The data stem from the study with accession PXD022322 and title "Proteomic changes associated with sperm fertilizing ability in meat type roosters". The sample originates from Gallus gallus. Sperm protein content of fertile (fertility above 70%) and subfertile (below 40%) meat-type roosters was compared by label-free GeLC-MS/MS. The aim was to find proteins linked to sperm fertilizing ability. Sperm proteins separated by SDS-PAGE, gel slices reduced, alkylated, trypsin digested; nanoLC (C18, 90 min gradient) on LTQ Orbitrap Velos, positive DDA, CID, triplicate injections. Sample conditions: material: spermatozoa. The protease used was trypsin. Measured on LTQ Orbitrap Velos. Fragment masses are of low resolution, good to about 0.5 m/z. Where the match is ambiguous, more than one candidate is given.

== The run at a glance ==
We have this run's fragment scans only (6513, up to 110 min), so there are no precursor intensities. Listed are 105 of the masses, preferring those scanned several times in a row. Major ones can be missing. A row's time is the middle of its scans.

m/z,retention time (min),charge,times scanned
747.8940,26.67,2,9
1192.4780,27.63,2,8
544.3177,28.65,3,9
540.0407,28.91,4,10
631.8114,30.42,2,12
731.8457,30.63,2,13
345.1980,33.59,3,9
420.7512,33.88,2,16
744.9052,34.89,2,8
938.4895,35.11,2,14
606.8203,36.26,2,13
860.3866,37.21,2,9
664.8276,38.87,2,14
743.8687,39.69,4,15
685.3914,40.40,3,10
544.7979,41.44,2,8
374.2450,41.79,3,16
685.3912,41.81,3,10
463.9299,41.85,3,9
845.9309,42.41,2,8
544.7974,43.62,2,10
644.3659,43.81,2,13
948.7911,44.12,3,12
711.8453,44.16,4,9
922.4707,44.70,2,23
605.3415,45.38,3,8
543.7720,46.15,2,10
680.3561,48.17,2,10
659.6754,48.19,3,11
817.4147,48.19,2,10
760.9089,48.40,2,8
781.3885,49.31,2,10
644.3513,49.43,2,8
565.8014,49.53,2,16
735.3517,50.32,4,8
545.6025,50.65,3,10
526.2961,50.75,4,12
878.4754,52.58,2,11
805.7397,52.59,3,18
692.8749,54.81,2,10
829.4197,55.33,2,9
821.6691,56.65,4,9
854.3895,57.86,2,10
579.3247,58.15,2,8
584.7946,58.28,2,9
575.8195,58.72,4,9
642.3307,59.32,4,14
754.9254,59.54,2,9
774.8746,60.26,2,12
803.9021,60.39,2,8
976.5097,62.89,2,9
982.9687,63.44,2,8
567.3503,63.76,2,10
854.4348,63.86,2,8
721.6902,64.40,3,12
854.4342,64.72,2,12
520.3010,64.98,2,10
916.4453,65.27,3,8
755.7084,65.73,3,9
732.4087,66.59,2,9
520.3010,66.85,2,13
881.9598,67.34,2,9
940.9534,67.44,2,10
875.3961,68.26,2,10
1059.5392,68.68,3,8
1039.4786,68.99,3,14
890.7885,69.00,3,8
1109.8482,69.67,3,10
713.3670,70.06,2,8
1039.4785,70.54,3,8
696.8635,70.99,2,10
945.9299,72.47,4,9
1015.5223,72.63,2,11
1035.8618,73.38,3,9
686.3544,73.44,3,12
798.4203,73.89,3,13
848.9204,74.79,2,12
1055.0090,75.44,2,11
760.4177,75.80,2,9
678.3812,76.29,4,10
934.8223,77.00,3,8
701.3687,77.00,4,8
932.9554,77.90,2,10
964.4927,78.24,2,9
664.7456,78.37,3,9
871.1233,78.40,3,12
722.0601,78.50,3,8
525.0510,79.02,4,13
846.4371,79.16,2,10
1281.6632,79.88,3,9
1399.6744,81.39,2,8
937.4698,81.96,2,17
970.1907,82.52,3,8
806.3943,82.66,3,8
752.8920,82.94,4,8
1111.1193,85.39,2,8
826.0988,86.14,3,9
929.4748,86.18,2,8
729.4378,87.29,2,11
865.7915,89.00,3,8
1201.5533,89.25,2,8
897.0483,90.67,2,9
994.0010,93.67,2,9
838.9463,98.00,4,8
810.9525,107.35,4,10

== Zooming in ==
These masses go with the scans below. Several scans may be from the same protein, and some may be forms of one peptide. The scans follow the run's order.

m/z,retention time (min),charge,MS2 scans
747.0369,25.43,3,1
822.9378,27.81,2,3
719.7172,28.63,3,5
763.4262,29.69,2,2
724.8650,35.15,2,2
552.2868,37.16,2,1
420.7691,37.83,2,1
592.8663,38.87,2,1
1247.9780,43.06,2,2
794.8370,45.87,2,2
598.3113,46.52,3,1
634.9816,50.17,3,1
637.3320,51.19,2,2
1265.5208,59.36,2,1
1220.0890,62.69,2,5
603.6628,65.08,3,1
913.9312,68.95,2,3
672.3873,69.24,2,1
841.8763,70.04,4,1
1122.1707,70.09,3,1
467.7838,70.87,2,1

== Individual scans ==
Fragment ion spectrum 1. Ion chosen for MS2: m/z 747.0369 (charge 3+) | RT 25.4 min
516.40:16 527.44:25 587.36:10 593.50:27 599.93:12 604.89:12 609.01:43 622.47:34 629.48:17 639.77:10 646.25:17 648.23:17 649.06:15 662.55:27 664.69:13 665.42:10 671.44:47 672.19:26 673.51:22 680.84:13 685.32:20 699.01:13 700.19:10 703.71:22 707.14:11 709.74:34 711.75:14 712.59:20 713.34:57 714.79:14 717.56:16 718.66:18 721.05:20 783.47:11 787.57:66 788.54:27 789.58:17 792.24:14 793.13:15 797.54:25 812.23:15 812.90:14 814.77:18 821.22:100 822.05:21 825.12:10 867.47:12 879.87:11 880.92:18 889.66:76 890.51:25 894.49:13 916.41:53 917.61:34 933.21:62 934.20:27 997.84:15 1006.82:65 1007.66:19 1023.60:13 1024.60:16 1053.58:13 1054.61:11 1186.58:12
Interpretation: LNFSHGTHEYHEGTIKNVR (very strong)
Marked peaks: y4 (516.40), y9^2 (527.44), y10^2 (609.01), y16^3 (622.47), y5 (629.48), b11^2 (662.55), y17^3 (671.44), y11^2 (673.51), y18^3 (709.74), y7 (787.57), y7 iso1 (788.54), y14^2 (821.22), y15^2 (889.66), b8 (894.49), y8 (916.41), y16^2 (933.21), y17^2 (1006.82), b9 (1023.60), y9 (1053.58), y9 iso1 (1054.61), b10 (1186.58)

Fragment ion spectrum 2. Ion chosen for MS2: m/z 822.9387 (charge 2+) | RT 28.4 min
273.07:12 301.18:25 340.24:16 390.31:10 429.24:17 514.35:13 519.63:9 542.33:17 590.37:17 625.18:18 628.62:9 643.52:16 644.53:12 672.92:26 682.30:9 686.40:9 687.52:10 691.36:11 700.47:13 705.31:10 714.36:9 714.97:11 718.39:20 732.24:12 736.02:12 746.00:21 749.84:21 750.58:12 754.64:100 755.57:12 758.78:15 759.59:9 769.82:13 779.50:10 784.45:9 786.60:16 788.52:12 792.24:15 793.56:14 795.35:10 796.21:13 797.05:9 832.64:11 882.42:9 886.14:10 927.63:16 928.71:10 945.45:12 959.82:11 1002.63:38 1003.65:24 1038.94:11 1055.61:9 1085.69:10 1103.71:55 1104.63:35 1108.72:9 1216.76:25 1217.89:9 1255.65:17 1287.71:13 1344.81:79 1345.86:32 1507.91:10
Interpretation: HYGALTGLNKAETAAK (very strong)
Marked peaks: b2 (301.18), b3-H2O (340.24), y4 (390.31), b4 (429.24), a5 (514.35), b5 (542.33), y6 (590.37), b6 (643.52), y14^2 (672.92), b7-H2O (682.30), b7 or y7-H2O (700.47), y7 (718.39), y15^2 (754.64), y8 (832.64), y9-H2O or b9 (927.63), y9 (945.45), y10 (1002.63), y10 iso1 (1003.65), b10 (1055.61), y11-H2O (1085.69), y11 (1103.71), y11 iso1 (1104.63), b11-H2O (1108.72), y12 (1216.76), y12 iso1 (1217.89), b12 (1255.65), y13 (1287.71), y14 (1344.81), y14 iso1 (1345.86), y15 (1507.91)

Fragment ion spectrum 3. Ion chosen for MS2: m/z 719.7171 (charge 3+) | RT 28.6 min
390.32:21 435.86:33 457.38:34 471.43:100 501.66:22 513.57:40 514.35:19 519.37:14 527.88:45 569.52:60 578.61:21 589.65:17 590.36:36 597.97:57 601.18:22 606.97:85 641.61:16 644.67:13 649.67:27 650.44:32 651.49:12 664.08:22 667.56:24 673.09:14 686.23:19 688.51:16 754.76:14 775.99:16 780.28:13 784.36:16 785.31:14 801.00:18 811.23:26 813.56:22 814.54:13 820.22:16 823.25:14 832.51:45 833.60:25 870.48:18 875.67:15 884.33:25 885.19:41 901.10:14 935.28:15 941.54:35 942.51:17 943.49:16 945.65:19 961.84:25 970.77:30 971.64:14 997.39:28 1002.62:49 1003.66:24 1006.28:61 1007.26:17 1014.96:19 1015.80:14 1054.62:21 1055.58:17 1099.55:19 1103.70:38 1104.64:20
Against scan 2, this peptide measures about 512.27 Da heavier. Shared peaks include that scan's y4, y6, y8, y9, y10, y11, y14^2 and y15^2. Shifted by that mass: that scan's b2 to 813.56 (b6 here), b4 to 941.54 (b8 here), b5 to 1054.62 (b9 here).
Interpretation: LNERHYGALTGLNKAETAAK (very strong)
Marked peaks: y4 (390.32), b7^2 (435.86), b8^2 (471.43), y5 (519.37), b9^2 (527.88), b10-H2O^2 (569.52), b10^2 (578.61), y6 (590.36), b11-H2O^2 (597.97), b11^2 (606.97), y13^2 (644.67), b5 (650.44), b5 iso1 (651.49), y14^2 (673.09), y15^2 (754.76), b6 (813.56), b15^2 (820.22), y16^2 (823.25), y8 (832.51), y8 iso1 (833.60), b7 (870.48), b16-H2O^2 (875.67), y17^2 (901.10), b17^2 (935.28), b8 (941.54), b8 iso1 (942.51), y9 (945.65), b18^2 (970.77), y10 (1002.62), y10 iso1 (1003.66), b19^2 (1006.28), b9 (1054.62), b9 iso1 (1055.58), y11 (1103.70), y11 iso1 (1104.64)

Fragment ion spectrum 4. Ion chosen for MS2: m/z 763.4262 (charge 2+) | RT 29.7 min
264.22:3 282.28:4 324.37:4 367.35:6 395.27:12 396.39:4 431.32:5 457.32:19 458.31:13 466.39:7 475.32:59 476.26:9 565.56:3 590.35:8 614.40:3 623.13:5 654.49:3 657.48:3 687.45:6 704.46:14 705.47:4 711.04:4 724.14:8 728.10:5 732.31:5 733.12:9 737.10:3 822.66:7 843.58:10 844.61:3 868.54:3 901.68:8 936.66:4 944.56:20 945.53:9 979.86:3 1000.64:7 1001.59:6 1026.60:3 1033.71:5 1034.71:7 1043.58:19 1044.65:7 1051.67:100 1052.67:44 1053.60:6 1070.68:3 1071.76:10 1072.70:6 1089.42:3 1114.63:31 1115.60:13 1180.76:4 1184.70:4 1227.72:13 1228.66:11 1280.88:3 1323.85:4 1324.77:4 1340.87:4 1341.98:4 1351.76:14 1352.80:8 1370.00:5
Interpretation: APIIAVTRNDQTAR (very strong)
Marked peaks: b3-H2O (264.22), b3 (282.28), a4 (367.35), b4 (395.27), b4 iso1 (396.39), y4-H2O (457.32), b5 (466.39), y4 (475.32), y4 iso1 (476.26), b6 (565.56), y5 (590.35), y6-NH3 (687.45), y6 (704.46), y6 iso1 (705.47), y13^2 (728.10), b8 (822.66), b9 (936.66), y8-NH3 (944.56), y8-NH3 iso1 (945.53), b10-H2O (1033.71), b10-NH3 (1034.71), y9-NH3 (1043.58), y9-NH3 iso1 (1044.65), b10 (1051.67), b10 iso1 (1052.67), y10-NH3 (1114.63), y10-NH3 iso1 (1115.60), y11-NH3 (1227.72), y11-NH3 iso1 (1228.66), b12 (1280.88), a13 (1323.85), y12-NH3 (1340.87), b13 (1351.76), b13 iso1 (1352.80)

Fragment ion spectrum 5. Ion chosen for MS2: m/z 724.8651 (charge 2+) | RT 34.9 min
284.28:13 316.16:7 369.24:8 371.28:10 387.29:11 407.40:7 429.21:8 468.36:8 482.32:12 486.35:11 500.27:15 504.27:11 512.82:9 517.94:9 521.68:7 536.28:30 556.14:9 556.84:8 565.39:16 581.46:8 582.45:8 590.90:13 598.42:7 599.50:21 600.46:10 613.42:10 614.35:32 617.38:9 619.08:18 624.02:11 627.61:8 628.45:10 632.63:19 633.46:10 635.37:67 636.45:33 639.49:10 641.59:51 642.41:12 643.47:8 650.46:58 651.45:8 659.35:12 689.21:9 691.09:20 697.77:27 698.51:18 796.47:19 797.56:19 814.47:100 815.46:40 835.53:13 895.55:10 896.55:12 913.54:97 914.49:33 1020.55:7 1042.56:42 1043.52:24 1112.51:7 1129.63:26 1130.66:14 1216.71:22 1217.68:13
Interpretation: GNEKGQTVVESSTL (very strong)
Marked peaks: y4 (407.40), b4 (429.21), b5-H2O (468.36), b5 (486.35), b10^2 (521.68), y5 (536.28), b6 (614.35), y6-H2O (617.38), y6 (635.37), y6 iso1 (636.45), y12^2 (639.49), b8-H2O (796.47), b8 (814.47), b8 iso1 (815.46), y8 (835.53), b9-H2O (895.55), b9-NH3 (896.55), b9 (913.54), b9 iso1 (914.49), y10 (1020.55), b10 (1042.56), b10 iso1 (1043.52), b11-NH3 (1112.51), b11 (1129.63), b12 (1216.71), b12 iso1 (1217.68)

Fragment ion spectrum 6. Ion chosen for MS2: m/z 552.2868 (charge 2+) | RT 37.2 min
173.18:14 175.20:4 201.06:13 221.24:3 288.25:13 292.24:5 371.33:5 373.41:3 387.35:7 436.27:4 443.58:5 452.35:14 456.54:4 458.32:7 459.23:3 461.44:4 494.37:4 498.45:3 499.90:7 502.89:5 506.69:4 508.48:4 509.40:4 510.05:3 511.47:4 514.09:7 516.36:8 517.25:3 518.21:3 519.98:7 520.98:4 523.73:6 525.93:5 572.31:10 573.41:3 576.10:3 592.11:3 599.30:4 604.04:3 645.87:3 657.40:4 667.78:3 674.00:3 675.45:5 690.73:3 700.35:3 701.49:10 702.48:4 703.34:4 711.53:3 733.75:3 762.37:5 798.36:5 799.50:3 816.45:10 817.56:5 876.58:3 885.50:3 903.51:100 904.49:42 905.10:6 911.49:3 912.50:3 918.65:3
Interpretation: SISDENAVLR (very strong)
Marked peaks: a2 (173.18), y1 (175.20), b2 (201.06), y2 or b3 (288.25), y3 (387.35), y8^2 (452.35), y4 (458.32), y5 (572.31), y5 iso1 (573.41), b7-NH3 (700.35), y6 (701.49), y6 iso1 (702.48), y7 or b8 (816.45), y8-H2O (885.50), y8 (903.51), y8 iso1 (904.49), b9-H2O (911.49), b9-NH3 (912.50)

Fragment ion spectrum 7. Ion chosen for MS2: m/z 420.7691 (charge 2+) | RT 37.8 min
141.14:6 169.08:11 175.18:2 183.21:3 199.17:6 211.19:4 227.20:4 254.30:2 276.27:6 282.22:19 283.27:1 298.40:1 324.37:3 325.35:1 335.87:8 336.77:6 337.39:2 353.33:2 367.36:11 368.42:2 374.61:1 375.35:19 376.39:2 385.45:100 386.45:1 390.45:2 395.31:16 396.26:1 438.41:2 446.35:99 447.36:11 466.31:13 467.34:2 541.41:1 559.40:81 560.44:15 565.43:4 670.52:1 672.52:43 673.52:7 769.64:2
Relative to scan 4, the neutral mass is about 685.31 Da lighter. Shared peaks include that scan's b3, b4, b5 and b6. Shifted by that mass, divided by the ion's charge: that scan's y13^2 to 385.45 (y7^2 here).
Interpretation: APIIAVTR (very strong)
Marked peaks: a2 (141.14), b2 (169.08), y1 (175.18), y2 (276.27), b3 (282.22), a4 (367.36), y3 (375.35), y3 iso1 (376.39), y7^2 (385.45), b4 (395.31), b4 iso1 (396.26), a5 (438.41), y4 (446.35), y4 iso1 (447.36), b5 (466.31), b5 iso1 (467.34), y5 (559.40), y5 iso1 (560.44), b6 (565.43), y6 (672.52), y6 iso1 (673.52)

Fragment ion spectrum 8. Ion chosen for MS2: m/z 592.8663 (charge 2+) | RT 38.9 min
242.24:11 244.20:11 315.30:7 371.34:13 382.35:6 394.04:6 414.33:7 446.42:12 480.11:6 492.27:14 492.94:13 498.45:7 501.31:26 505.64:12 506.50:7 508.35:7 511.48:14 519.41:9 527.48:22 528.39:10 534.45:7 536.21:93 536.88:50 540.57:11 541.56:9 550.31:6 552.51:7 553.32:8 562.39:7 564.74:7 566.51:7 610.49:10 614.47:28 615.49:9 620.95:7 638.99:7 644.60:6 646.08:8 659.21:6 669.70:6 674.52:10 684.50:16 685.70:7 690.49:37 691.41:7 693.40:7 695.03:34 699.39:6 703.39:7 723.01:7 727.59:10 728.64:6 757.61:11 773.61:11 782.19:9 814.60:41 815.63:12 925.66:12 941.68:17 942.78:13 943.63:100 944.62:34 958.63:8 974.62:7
Interpretation: LKESLLSVAPK (very strong)
Marked peaks: b2 (242.24), y2 (244.20), y3 (315.30), b3 (371.34), y4 (414.33), y5 (501.31), y10^2 (536.21), b5-H2O (553.32), y6 (614.47), y6 iso1 (615.49), b6 (684.50), y7 (727.59), y7 iso1 (728.64), y8 (814.60), y8 iso1 (815.63), b9 (941.68), y9 (943.63), y9 iso1 (944.62)

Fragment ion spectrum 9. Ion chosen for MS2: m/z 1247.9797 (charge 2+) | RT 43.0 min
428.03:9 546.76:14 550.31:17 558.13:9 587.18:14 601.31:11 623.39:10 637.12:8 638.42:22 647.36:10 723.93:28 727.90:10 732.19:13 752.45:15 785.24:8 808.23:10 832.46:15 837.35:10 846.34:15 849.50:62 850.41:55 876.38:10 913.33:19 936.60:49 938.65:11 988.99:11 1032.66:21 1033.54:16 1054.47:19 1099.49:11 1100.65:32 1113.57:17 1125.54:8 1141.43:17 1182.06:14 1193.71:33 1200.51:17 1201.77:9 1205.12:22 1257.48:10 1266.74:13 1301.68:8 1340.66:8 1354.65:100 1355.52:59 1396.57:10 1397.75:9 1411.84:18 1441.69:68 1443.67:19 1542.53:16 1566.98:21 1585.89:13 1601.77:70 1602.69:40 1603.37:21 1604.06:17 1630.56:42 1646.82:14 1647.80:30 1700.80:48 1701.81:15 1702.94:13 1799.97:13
Interpretation: SC(cam)AGC(cam)C(cam)VVC(cam)SPGTYSPDSAGSC(cam)R (very strong)
Marked peaks: y5 (550.31), y7 (752.45), y8-NH3 (832.46), y8 (849.50), b8-H2O (876.38), y9 (936.60), b9 (1054.47), y10 (1099.49), a10 (1113.57), b10 (1141.43), y11 (1200.51), y12 (1257.48), y13 (1354.65), y13 iso1 (1355.52), b13 (1396.57), b13 iso1 (1397.75), y14 (1441.69), y15 (1601.77), y15 iso1 (1602.69), b15 (1646.82), y16 (1700.80), y16 iso1 (1701.81), y17 (1799.97)

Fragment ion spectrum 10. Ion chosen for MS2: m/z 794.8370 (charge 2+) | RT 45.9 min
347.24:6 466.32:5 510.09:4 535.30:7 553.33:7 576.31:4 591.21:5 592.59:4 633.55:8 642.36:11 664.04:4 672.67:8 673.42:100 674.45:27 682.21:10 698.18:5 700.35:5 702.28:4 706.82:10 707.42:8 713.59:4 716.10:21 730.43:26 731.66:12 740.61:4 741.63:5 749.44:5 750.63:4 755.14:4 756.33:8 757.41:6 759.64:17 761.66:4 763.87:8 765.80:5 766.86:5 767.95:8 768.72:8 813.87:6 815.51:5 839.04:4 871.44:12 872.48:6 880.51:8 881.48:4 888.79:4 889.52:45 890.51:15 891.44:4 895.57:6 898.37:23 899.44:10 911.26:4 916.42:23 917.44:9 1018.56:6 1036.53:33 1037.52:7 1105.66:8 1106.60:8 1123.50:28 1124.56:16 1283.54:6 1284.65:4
Interpretation: GTFC(cam)SFDTPNDATR (very strong)
Marked peaks: y3 (347.24), b4 (466.32), b5-H2O (535.30), b5 (553.33), y5 (576.31), y11-H2O^2 (633.55), y11^2 (642.36), y6 (673.42), y6 iso1 (674.45), b6-H2O (682.21), b6 (700.35), y12-H2O^2 (706.82), y12^2 (716.10), y7-H2O (756.33), b7 (815.51), y8-H2O (871.44), y8 (889.52), y8 iso1 (890.51), b8-H2O (898.37), b8-H2O iso1 (899.44), b8 (916.42), b8 iso1 (917.44), y9-H2O (1018.56), y9 (1036.53), y9 iso1 (1037.52), y10 (1123.50), y10 iso1 (1124.56), y11 (1283.54), y11 iso1 (1284.65)

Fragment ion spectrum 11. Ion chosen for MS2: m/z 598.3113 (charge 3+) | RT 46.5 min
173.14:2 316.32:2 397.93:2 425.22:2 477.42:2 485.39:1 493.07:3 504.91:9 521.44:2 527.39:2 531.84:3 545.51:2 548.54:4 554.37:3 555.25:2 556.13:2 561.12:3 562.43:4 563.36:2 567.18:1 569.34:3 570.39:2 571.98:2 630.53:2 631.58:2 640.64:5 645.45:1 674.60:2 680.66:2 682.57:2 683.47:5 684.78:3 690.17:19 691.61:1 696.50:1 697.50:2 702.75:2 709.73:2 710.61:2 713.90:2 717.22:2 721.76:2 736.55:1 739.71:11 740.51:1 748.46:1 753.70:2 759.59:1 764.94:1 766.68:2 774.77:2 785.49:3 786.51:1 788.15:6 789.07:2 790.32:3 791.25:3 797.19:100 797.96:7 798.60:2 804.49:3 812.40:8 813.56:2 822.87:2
Interpretation: SIDVVRDPVEEELHR (very strong)
Marked peaks: b3 (316.32), y3 (425.22), y8^2 (504.91), y4 (554.37), y9^2 (562.43), y10^2 (640.64), y5 (683.47), y11^2 (690.17), y12^2 (739.71), b7 (785.49), b7 iso1 (786.51), y13^2 (797.19), y6 (812.40), y6 iso1 (813.56)

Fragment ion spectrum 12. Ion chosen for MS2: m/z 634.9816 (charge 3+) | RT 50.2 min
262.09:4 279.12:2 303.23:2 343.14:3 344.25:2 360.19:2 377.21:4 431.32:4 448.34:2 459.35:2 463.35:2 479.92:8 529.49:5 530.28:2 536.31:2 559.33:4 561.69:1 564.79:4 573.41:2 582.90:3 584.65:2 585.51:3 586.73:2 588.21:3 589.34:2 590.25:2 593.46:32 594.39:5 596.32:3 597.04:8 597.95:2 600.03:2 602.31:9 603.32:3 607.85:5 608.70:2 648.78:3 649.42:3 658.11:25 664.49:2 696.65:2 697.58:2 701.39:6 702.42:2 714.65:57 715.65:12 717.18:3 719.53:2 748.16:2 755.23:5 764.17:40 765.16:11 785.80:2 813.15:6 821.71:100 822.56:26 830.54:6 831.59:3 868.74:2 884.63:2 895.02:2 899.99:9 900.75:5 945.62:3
Interpretation: NM(ox)DVLEGAVKEAAQQGAR (very strong)
Marked peaks: b2 (262.09), b3 (377.21), y4 (431.32), y9^2 (479.92), y10^2 (529.49), y5 (559.33), y11^2 (564.79), y12^2 (593.46), y17^3 (597.04), y13^2 (658.11), y7 (701.39), y7 iso1 (702.42), y14^2 (714.65), y15^2 (764.17), y16^2 (821.71), y8 (830.54), y8 iso1 (831.59), y17^2 (895.02), b9 (945.62)

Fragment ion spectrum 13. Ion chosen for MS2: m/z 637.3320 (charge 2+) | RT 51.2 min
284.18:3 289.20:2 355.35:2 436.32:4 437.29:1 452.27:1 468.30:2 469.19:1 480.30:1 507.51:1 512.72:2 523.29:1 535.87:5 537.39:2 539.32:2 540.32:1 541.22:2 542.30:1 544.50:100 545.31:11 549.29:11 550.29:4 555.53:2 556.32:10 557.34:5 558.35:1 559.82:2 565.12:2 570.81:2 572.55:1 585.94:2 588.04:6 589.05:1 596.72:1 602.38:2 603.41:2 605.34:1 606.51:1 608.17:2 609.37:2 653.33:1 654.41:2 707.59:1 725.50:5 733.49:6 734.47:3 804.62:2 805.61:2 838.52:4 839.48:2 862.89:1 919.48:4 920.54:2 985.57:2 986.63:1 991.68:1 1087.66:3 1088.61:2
Interpretation: VSPADALALM(ox)NR (very strong)
Marked peaks: b3 (284.18), y2 (289.20), b4 (355.35), y3 (436.32), y3 iso1 (437.29), y10^2 (544.50), y4 (549.29), y4 iso1 (550.29), y11^2 (588.04), y5-H2O (602.38), b8 (725.50), y6 (733.49), y6 iso1 (734.47), y7 (804.62), b9 (838.52), b9 iso1 (839.48), y8 (919.48), y8 iso1 (920.54), y10 (1087.66), y10 iso1 (1088.61)

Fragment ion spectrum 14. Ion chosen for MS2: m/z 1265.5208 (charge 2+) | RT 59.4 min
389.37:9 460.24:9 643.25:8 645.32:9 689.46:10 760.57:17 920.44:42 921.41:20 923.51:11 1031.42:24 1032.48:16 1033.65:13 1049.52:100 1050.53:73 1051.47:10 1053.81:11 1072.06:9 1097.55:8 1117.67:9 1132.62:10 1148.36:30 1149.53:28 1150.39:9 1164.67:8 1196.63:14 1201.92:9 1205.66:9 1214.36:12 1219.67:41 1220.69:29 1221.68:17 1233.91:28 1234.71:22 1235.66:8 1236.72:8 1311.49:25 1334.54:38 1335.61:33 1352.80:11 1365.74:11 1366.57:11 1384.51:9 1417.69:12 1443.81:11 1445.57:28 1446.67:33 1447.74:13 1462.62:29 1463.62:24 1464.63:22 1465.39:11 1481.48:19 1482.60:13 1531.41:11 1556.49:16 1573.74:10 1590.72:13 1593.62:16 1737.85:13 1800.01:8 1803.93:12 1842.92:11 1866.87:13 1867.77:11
Interpretation: NADM(ox)SEEM(ox)QQDAVEC(cam)ATQALEK (very strong)
Marked peaks: y3 (389.37), y4 (460.24), y6 (689.46), y7 (760.57), y8 (920.44), y8 iso1 (921.41), y9-H2O (1031.42), y9-H2O iso1 (1032.48), y9 (1049.52), y9 iso1 (1050.53), y10 (1148.36), y10 iso1 (1149.53), b10 (1196.63), y11 (1219.67), y11 iso1 (1220.69), b11 (1311.49), y12 (1334.54), y12 iso1 (1335.61), y13-NH3 (1445.57), y13 (1462.62), b13 (1481.48), b13 iso1 (1482.60), y14-NH3 (1573.74), y14 (1590.72), b14-NH3 (1593.62), y15 (1737.85), y16 (1866.87), y16 iso1 (1867.77)

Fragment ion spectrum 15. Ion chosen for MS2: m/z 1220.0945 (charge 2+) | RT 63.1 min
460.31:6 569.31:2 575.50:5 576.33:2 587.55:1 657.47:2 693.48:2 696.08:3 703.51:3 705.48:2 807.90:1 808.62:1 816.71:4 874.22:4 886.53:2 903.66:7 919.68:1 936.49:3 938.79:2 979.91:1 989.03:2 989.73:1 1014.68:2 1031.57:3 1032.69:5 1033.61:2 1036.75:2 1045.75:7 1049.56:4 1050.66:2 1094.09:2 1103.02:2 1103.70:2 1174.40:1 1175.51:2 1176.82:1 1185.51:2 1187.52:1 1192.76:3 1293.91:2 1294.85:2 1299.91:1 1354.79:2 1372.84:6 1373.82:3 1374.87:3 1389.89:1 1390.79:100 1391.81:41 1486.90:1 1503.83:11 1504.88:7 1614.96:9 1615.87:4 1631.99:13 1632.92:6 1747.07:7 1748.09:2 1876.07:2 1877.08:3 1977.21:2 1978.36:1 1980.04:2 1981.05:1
Interpretation: YADLTEDQLPTC(cam)ESLKDTIAR (very strong)
Marked peaks: y4 (460.31), y5 (575.50), y5 iso1 (576.33), y12^2 (696.08), y6 (703.51), y15^2 (874.22), y8 (903.66), b8 (936.49), b9-H2O (1031.57), y9 (1032.69), y9 iso1 (1033.61), y18^2 (1045.75), b9 (1049.56), b9 iso1 (1050.66), y10 (1192.76), y12-H2O (1372.84), y12 (1390.79), y12 iso1 (1391.81), y13 (1503.83), y13 iso1 (1504.88), y14-NH3 (1614.96), y14-NH3 iso1 (1615.87), y14 (1631.99), y14 iso1 (1632.92), y15 (1747.07), y15 iso1 (1748.09), y16 (1876.07), y16 iso1 (1877.08), y17 (1977.21), y17 iso1 (1978.36), b17 (1980.04), b17 iso1 (1981.05)

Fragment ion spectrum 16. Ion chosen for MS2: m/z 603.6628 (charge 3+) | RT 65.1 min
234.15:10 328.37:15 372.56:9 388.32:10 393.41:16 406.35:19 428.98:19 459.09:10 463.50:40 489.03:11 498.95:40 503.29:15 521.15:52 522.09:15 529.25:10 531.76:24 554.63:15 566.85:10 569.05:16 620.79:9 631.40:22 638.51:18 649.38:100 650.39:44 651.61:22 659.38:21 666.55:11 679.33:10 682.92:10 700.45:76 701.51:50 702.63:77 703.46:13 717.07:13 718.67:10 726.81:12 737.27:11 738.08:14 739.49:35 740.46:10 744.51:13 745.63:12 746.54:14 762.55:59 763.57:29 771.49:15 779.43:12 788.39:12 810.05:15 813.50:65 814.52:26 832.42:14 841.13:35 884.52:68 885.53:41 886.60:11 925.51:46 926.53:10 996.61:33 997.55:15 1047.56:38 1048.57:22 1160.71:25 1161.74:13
Interpretation: SERVDLIAYLKDATSK (very strong)
Marked peaks: y2 (234.15), y4 (406.35), y8^2 (463.50), y9^2 (498.95), y5-H2O (503.29), y5 (521.15), y5 iso1 (522.09), y6-H2O (631.40), y6 (649.38), y6 iso1 (650.39), b6 (700.45), b12^2 (702.63), b13^2 (738.08), y7-H2O (744.51), y7 (762.55), y7 iso1 (763.57), b14-H2O^2 (779.43), b7 (813.50), b7 iso1 (814.52), b8 (884.52), b8 iso1 (885.53), y8 (925.51), y8 iso1 (926.53), y9 (996.61), y9 iso1 (997.55), b9 (1047.56), b9 iso1 (1048.57), b10 (1160.71), b10 iso1 (1161.74)

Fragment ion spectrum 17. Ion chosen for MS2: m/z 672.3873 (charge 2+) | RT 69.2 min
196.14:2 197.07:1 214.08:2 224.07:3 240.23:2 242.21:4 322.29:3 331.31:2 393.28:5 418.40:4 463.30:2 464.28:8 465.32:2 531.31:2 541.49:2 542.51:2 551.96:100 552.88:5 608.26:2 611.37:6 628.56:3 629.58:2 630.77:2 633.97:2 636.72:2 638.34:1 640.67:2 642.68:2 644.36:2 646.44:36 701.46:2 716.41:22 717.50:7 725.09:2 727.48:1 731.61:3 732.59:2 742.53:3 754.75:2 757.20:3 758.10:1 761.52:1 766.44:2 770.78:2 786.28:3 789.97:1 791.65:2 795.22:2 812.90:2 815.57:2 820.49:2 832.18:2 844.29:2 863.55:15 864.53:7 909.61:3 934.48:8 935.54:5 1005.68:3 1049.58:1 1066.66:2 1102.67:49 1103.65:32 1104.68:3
Interpretation: QLPAAFGQLSALK (very strong)
Marked peaks: b2-H2O (224.07), b3-NH3 (322.29), b4-NH3 (393.28), y4 (418.40), b5-NH3 (464.28), b5-NH3 iso1 (465.32), y11^2 (551.96), b6-NH3 (611.37), b6 (628.56), y7 (716.41), y7 iso1 (717.50), y8 (863.55), y8 iso1 (864.53), b9-NH3 (909.61), y9 (934.48), y9 iso1 (935.54), y10 (1005.68), y11 (1102.67), y11 iso1 (1103.65)

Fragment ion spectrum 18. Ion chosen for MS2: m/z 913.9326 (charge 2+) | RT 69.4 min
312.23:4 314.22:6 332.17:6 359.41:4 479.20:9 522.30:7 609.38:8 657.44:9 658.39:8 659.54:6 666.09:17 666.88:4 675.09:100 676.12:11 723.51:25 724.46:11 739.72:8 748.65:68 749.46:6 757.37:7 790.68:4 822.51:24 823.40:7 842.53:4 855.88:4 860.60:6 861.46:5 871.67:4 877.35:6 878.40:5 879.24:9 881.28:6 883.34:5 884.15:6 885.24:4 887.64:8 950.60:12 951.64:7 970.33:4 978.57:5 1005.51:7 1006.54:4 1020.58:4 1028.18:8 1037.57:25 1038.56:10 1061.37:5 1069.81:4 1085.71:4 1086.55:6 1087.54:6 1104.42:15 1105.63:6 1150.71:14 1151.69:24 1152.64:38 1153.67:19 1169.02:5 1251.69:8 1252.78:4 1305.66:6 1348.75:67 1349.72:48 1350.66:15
Interpretation: DSEFPVDSQVNSYLAR (very strong)
Marked peaks: b3-H2O (314.22), b3 (332.17), y3 (359.41), b4 (479.20), y4 (522.30), y5 (609.38), b6-H2O (657.44), y12-H2O^2 (666.09), y12^2 (675.09), y6 (723.51), y6 iso1 (724.46), y13^2 (748.65), y7 (822.51), y7 iso1 (823.40), b8 (877.35), y8 (950.60), y8 iso1 (951.64), b9 (1005.51), b9 iso1 (1006.54), y9-NH3 (1020.58), y9 (1037.57), y9 iso1 (1038.56), b10-H2O (1086.55), b10 (1104.42), y10 (1152.64), y10 iso1 (1153.67), y11 (1251.69), y11 iso1 (1252.78), b12 (1305.66), y12 (1348.75), y12 iso1 (1349.72)

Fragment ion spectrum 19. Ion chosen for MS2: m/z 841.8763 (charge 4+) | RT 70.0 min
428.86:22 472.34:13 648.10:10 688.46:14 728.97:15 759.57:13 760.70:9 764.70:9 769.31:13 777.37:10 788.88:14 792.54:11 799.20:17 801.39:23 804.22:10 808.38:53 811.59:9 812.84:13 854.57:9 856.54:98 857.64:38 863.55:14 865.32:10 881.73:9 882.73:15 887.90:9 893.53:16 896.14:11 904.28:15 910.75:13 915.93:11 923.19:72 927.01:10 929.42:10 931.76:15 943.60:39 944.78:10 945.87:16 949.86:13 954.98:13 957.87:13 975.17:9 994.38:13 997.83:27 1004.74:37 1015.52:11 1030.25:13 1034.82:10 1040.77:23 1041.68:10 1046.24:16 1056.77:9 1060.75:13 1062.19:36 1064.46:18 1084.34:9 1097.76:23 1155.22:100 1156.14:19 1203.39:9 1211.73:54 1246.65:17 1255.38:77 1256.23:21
Interpretation: HGESAWNLENRFC(cam)GWYDADLSPAGQQEAR (very strong)
Marked peaks: y8^2 (428.86), y9^2 (472.34), b11^2 (648.10), y6 (688.46), y7 (759.57), b13^2 (801.39), b20^3 (808.38), y8 (856.54), y8 iso1 (857.64), y16^2 (882.73), b15^2 (923.19), y9 (943.60), y9 iso1 (944.78), b16^2 (1004.74), b17^2 (1062.19), b18^2 (1097.76), b19^2 (1155.22), b20^2 (1211.73), b21^2 (1255.38)

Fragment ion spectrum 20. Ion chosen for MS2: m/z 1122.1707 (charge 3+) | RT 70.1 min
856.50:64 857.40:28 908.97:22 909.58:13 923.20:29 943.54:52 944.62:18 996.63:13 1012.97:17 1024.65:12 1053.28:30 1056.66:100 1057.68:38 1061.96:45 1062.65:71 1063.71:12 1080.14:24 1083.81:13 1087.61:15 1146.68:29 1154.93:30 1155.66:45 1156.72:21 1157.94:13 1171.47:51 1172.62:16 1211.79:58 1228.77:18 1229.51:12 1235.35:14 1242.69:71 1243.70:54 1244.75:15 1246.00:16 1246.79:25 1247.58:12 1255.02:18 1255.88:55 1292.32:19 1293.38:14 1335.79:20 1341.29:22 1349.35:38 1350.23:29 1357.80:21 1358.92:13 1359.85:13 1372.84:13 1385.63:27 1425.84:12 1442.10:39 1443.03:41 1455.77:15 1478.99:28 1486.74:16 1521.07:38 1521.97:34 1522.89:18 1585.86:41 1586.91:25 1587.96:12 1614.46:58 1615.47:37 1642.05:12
The same neutral mass as scan 19, at another charge and at about the same time. The peaks in common include that scan's b15^2, b17^2, b19^2, b20^2, b21^2, y8 and y9.
Interpretation: HGESAWNLENRFC(cam)GWYDADLSPAGQQEAR (very strong)
Marked peaks: y8 (856.50), y8 iso1 (857.40), b15^2 (923.20), y9 (943.54), y9 iso1 (944.62), b9 (1024.65), y10 (1056.66), y10 iso1 (1057.68), b17^2 (1061.96), b19^2 (1154.93), y20^2 or y11 (1171.47), b20^2 (1211.79), y12 (1242.69), y12 iso1 (1243.70), b21^2 (1255.02), y22^2 (1292.32), y23^2 (1349.35), y13 (1357.80), y13 iso1 (1358.92), y24^2 (1442.10), b26-H2O^2 (1486.74), y26^2 (1521.07), y27^2 (1585.86), y28^2 (1614.46)

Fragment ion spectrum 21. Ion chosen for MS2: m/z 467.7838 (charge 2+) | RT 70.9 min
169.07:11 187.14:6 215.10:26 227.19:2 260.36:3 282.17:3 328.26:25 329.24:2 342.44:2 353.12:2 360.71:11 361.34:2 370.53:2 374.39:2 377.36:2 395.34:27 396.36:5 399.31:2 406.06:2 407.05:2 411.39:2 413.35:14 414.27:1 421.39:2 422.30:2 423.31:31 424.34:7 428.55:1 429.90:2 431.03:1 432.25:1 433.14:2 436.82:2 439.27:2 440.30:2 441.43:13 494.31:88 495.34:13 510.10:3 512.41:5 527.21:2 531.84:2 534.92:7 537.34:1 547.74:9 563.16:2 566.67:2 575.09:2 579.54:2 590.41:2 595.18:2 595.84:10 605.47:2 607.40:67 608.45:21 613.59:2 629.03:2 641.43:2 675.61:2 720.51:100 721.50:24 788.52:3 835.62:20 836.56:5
Interpretation: VDLIAYLK (very strong)
Marked peaks: a2 (187.14), b2 (215.10), y2 (260.36), b3 (328.26), y6^2 (360.71), a4 (413.35), y3 (423.31), y3 iso1 (424.34), b4 (441.43), y4 (494.31), y4 iso1 (495.34), b5 (512.41), y5 (607.40), y5 iso1 (608.45), y6 (720.51), y6 iso1 (721.50), b7 (788.52), y7 (835.62), y7 iso1 (836.56)

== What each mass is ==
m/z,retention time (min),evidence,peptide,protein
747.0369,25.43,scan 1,LNFSHGTHEYHEGTIKNVR,PKM
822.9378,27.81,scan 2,HYGALTGLNKAETAAK,PGAM1
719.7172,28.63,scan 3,LNERHYGALTGLNKAETAAK,PGAM1
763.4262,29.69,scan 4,APIIAVTRNDQTAR,PKM
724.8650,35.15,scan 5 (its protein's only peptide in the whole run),GNEKGQTVVESSTL,AQP7 (rests on one peptide)
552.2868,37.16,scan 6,SISDENAVLR,CFAP43
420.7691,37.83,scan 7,APIIAVTR,PKM
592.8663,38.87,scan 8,LKESLLSVAPK,ABAT
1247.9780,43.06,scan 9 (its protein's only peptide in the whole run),SC(cam)AGC(cam)C(cam)VVC(cam)SPGTYSPDSAGSC(cam)R,ZPBP2 (rests on one peptide)
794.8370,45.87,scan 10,GTFC(cam)SFDTPNDATR,ABAT
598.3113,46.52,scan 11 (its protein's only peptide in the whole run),SIDVVRDPVEEELHR,TEKT2 (rests on one peptide)
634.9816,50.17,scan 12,NM(ox)DVLEGAVKEAAQQGAR,CN hydrolase domain-containing protein (A0A8V0XW73)
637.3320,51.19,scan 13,VSPADALALM(ox)NR,CN hydrolase domain-containing protein (A0A8V0XW73)
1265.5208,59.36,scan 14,NADM(ox)SEEM(ox)QQDAVEC(cam)ATQALEK,Dynein light chain (Q5F412)
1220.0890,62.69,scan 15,YADLTEDQLPTC(cam)ESLKDTIAR,PGAM1
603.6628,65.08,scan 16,SERVDLIAYLKDATSK,CYC
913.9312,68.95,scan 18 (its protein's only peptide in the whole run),DSEFPVDSQVNSYLAR,SPAG16 (rests on one peptide)
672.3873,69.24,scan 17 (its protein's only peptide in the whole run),QLPAAFGQLSALK,LRRC57 (rests on one peptide)
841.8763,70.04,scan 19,HGESAWNLENRFC(cam)GWYDADLSPAGQQEAR,PGAM1
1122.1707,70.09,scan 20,HGESAWNLENRFC(cam)GWYDADLSPAGQQEAR,PGAM1
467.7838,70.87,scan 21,VDLIAYLK,CYC

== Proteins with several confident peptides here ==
- Scans 1, 4 and 7: 3 peptides of Pyruvate kinase PKM (PKM, P00548). These scans cover residues 73-91 and 447-460 of its 530 residues.
- Scans 2, 3, 15, 19 and 20: 4 peptides of Phosphoglycerate mutase 1 (PGAM1, Q5ZLN1). These scans cover residues 11-39, 87-106 and 142-162 of its 254 residues.
- Scans 8 and 10: 2 peptides of 4-aminobutyrate aminotransferase, mitochondrial (ABAT, E1C8M8). These scans cover residues 143-153 and 437-450 of its 500 residues.
- Scans 12 and 13: 2 peptides of CN hydrolase domain-containing protein (LOC107056139, A0A8V0XW73). These scans cover residues 44-73 of its 506 residues.
- Scans 16 and 21: 2 peptides of Cytochrome c (CYC, P67881). These scans cover residues 90-105 of its 105 residues.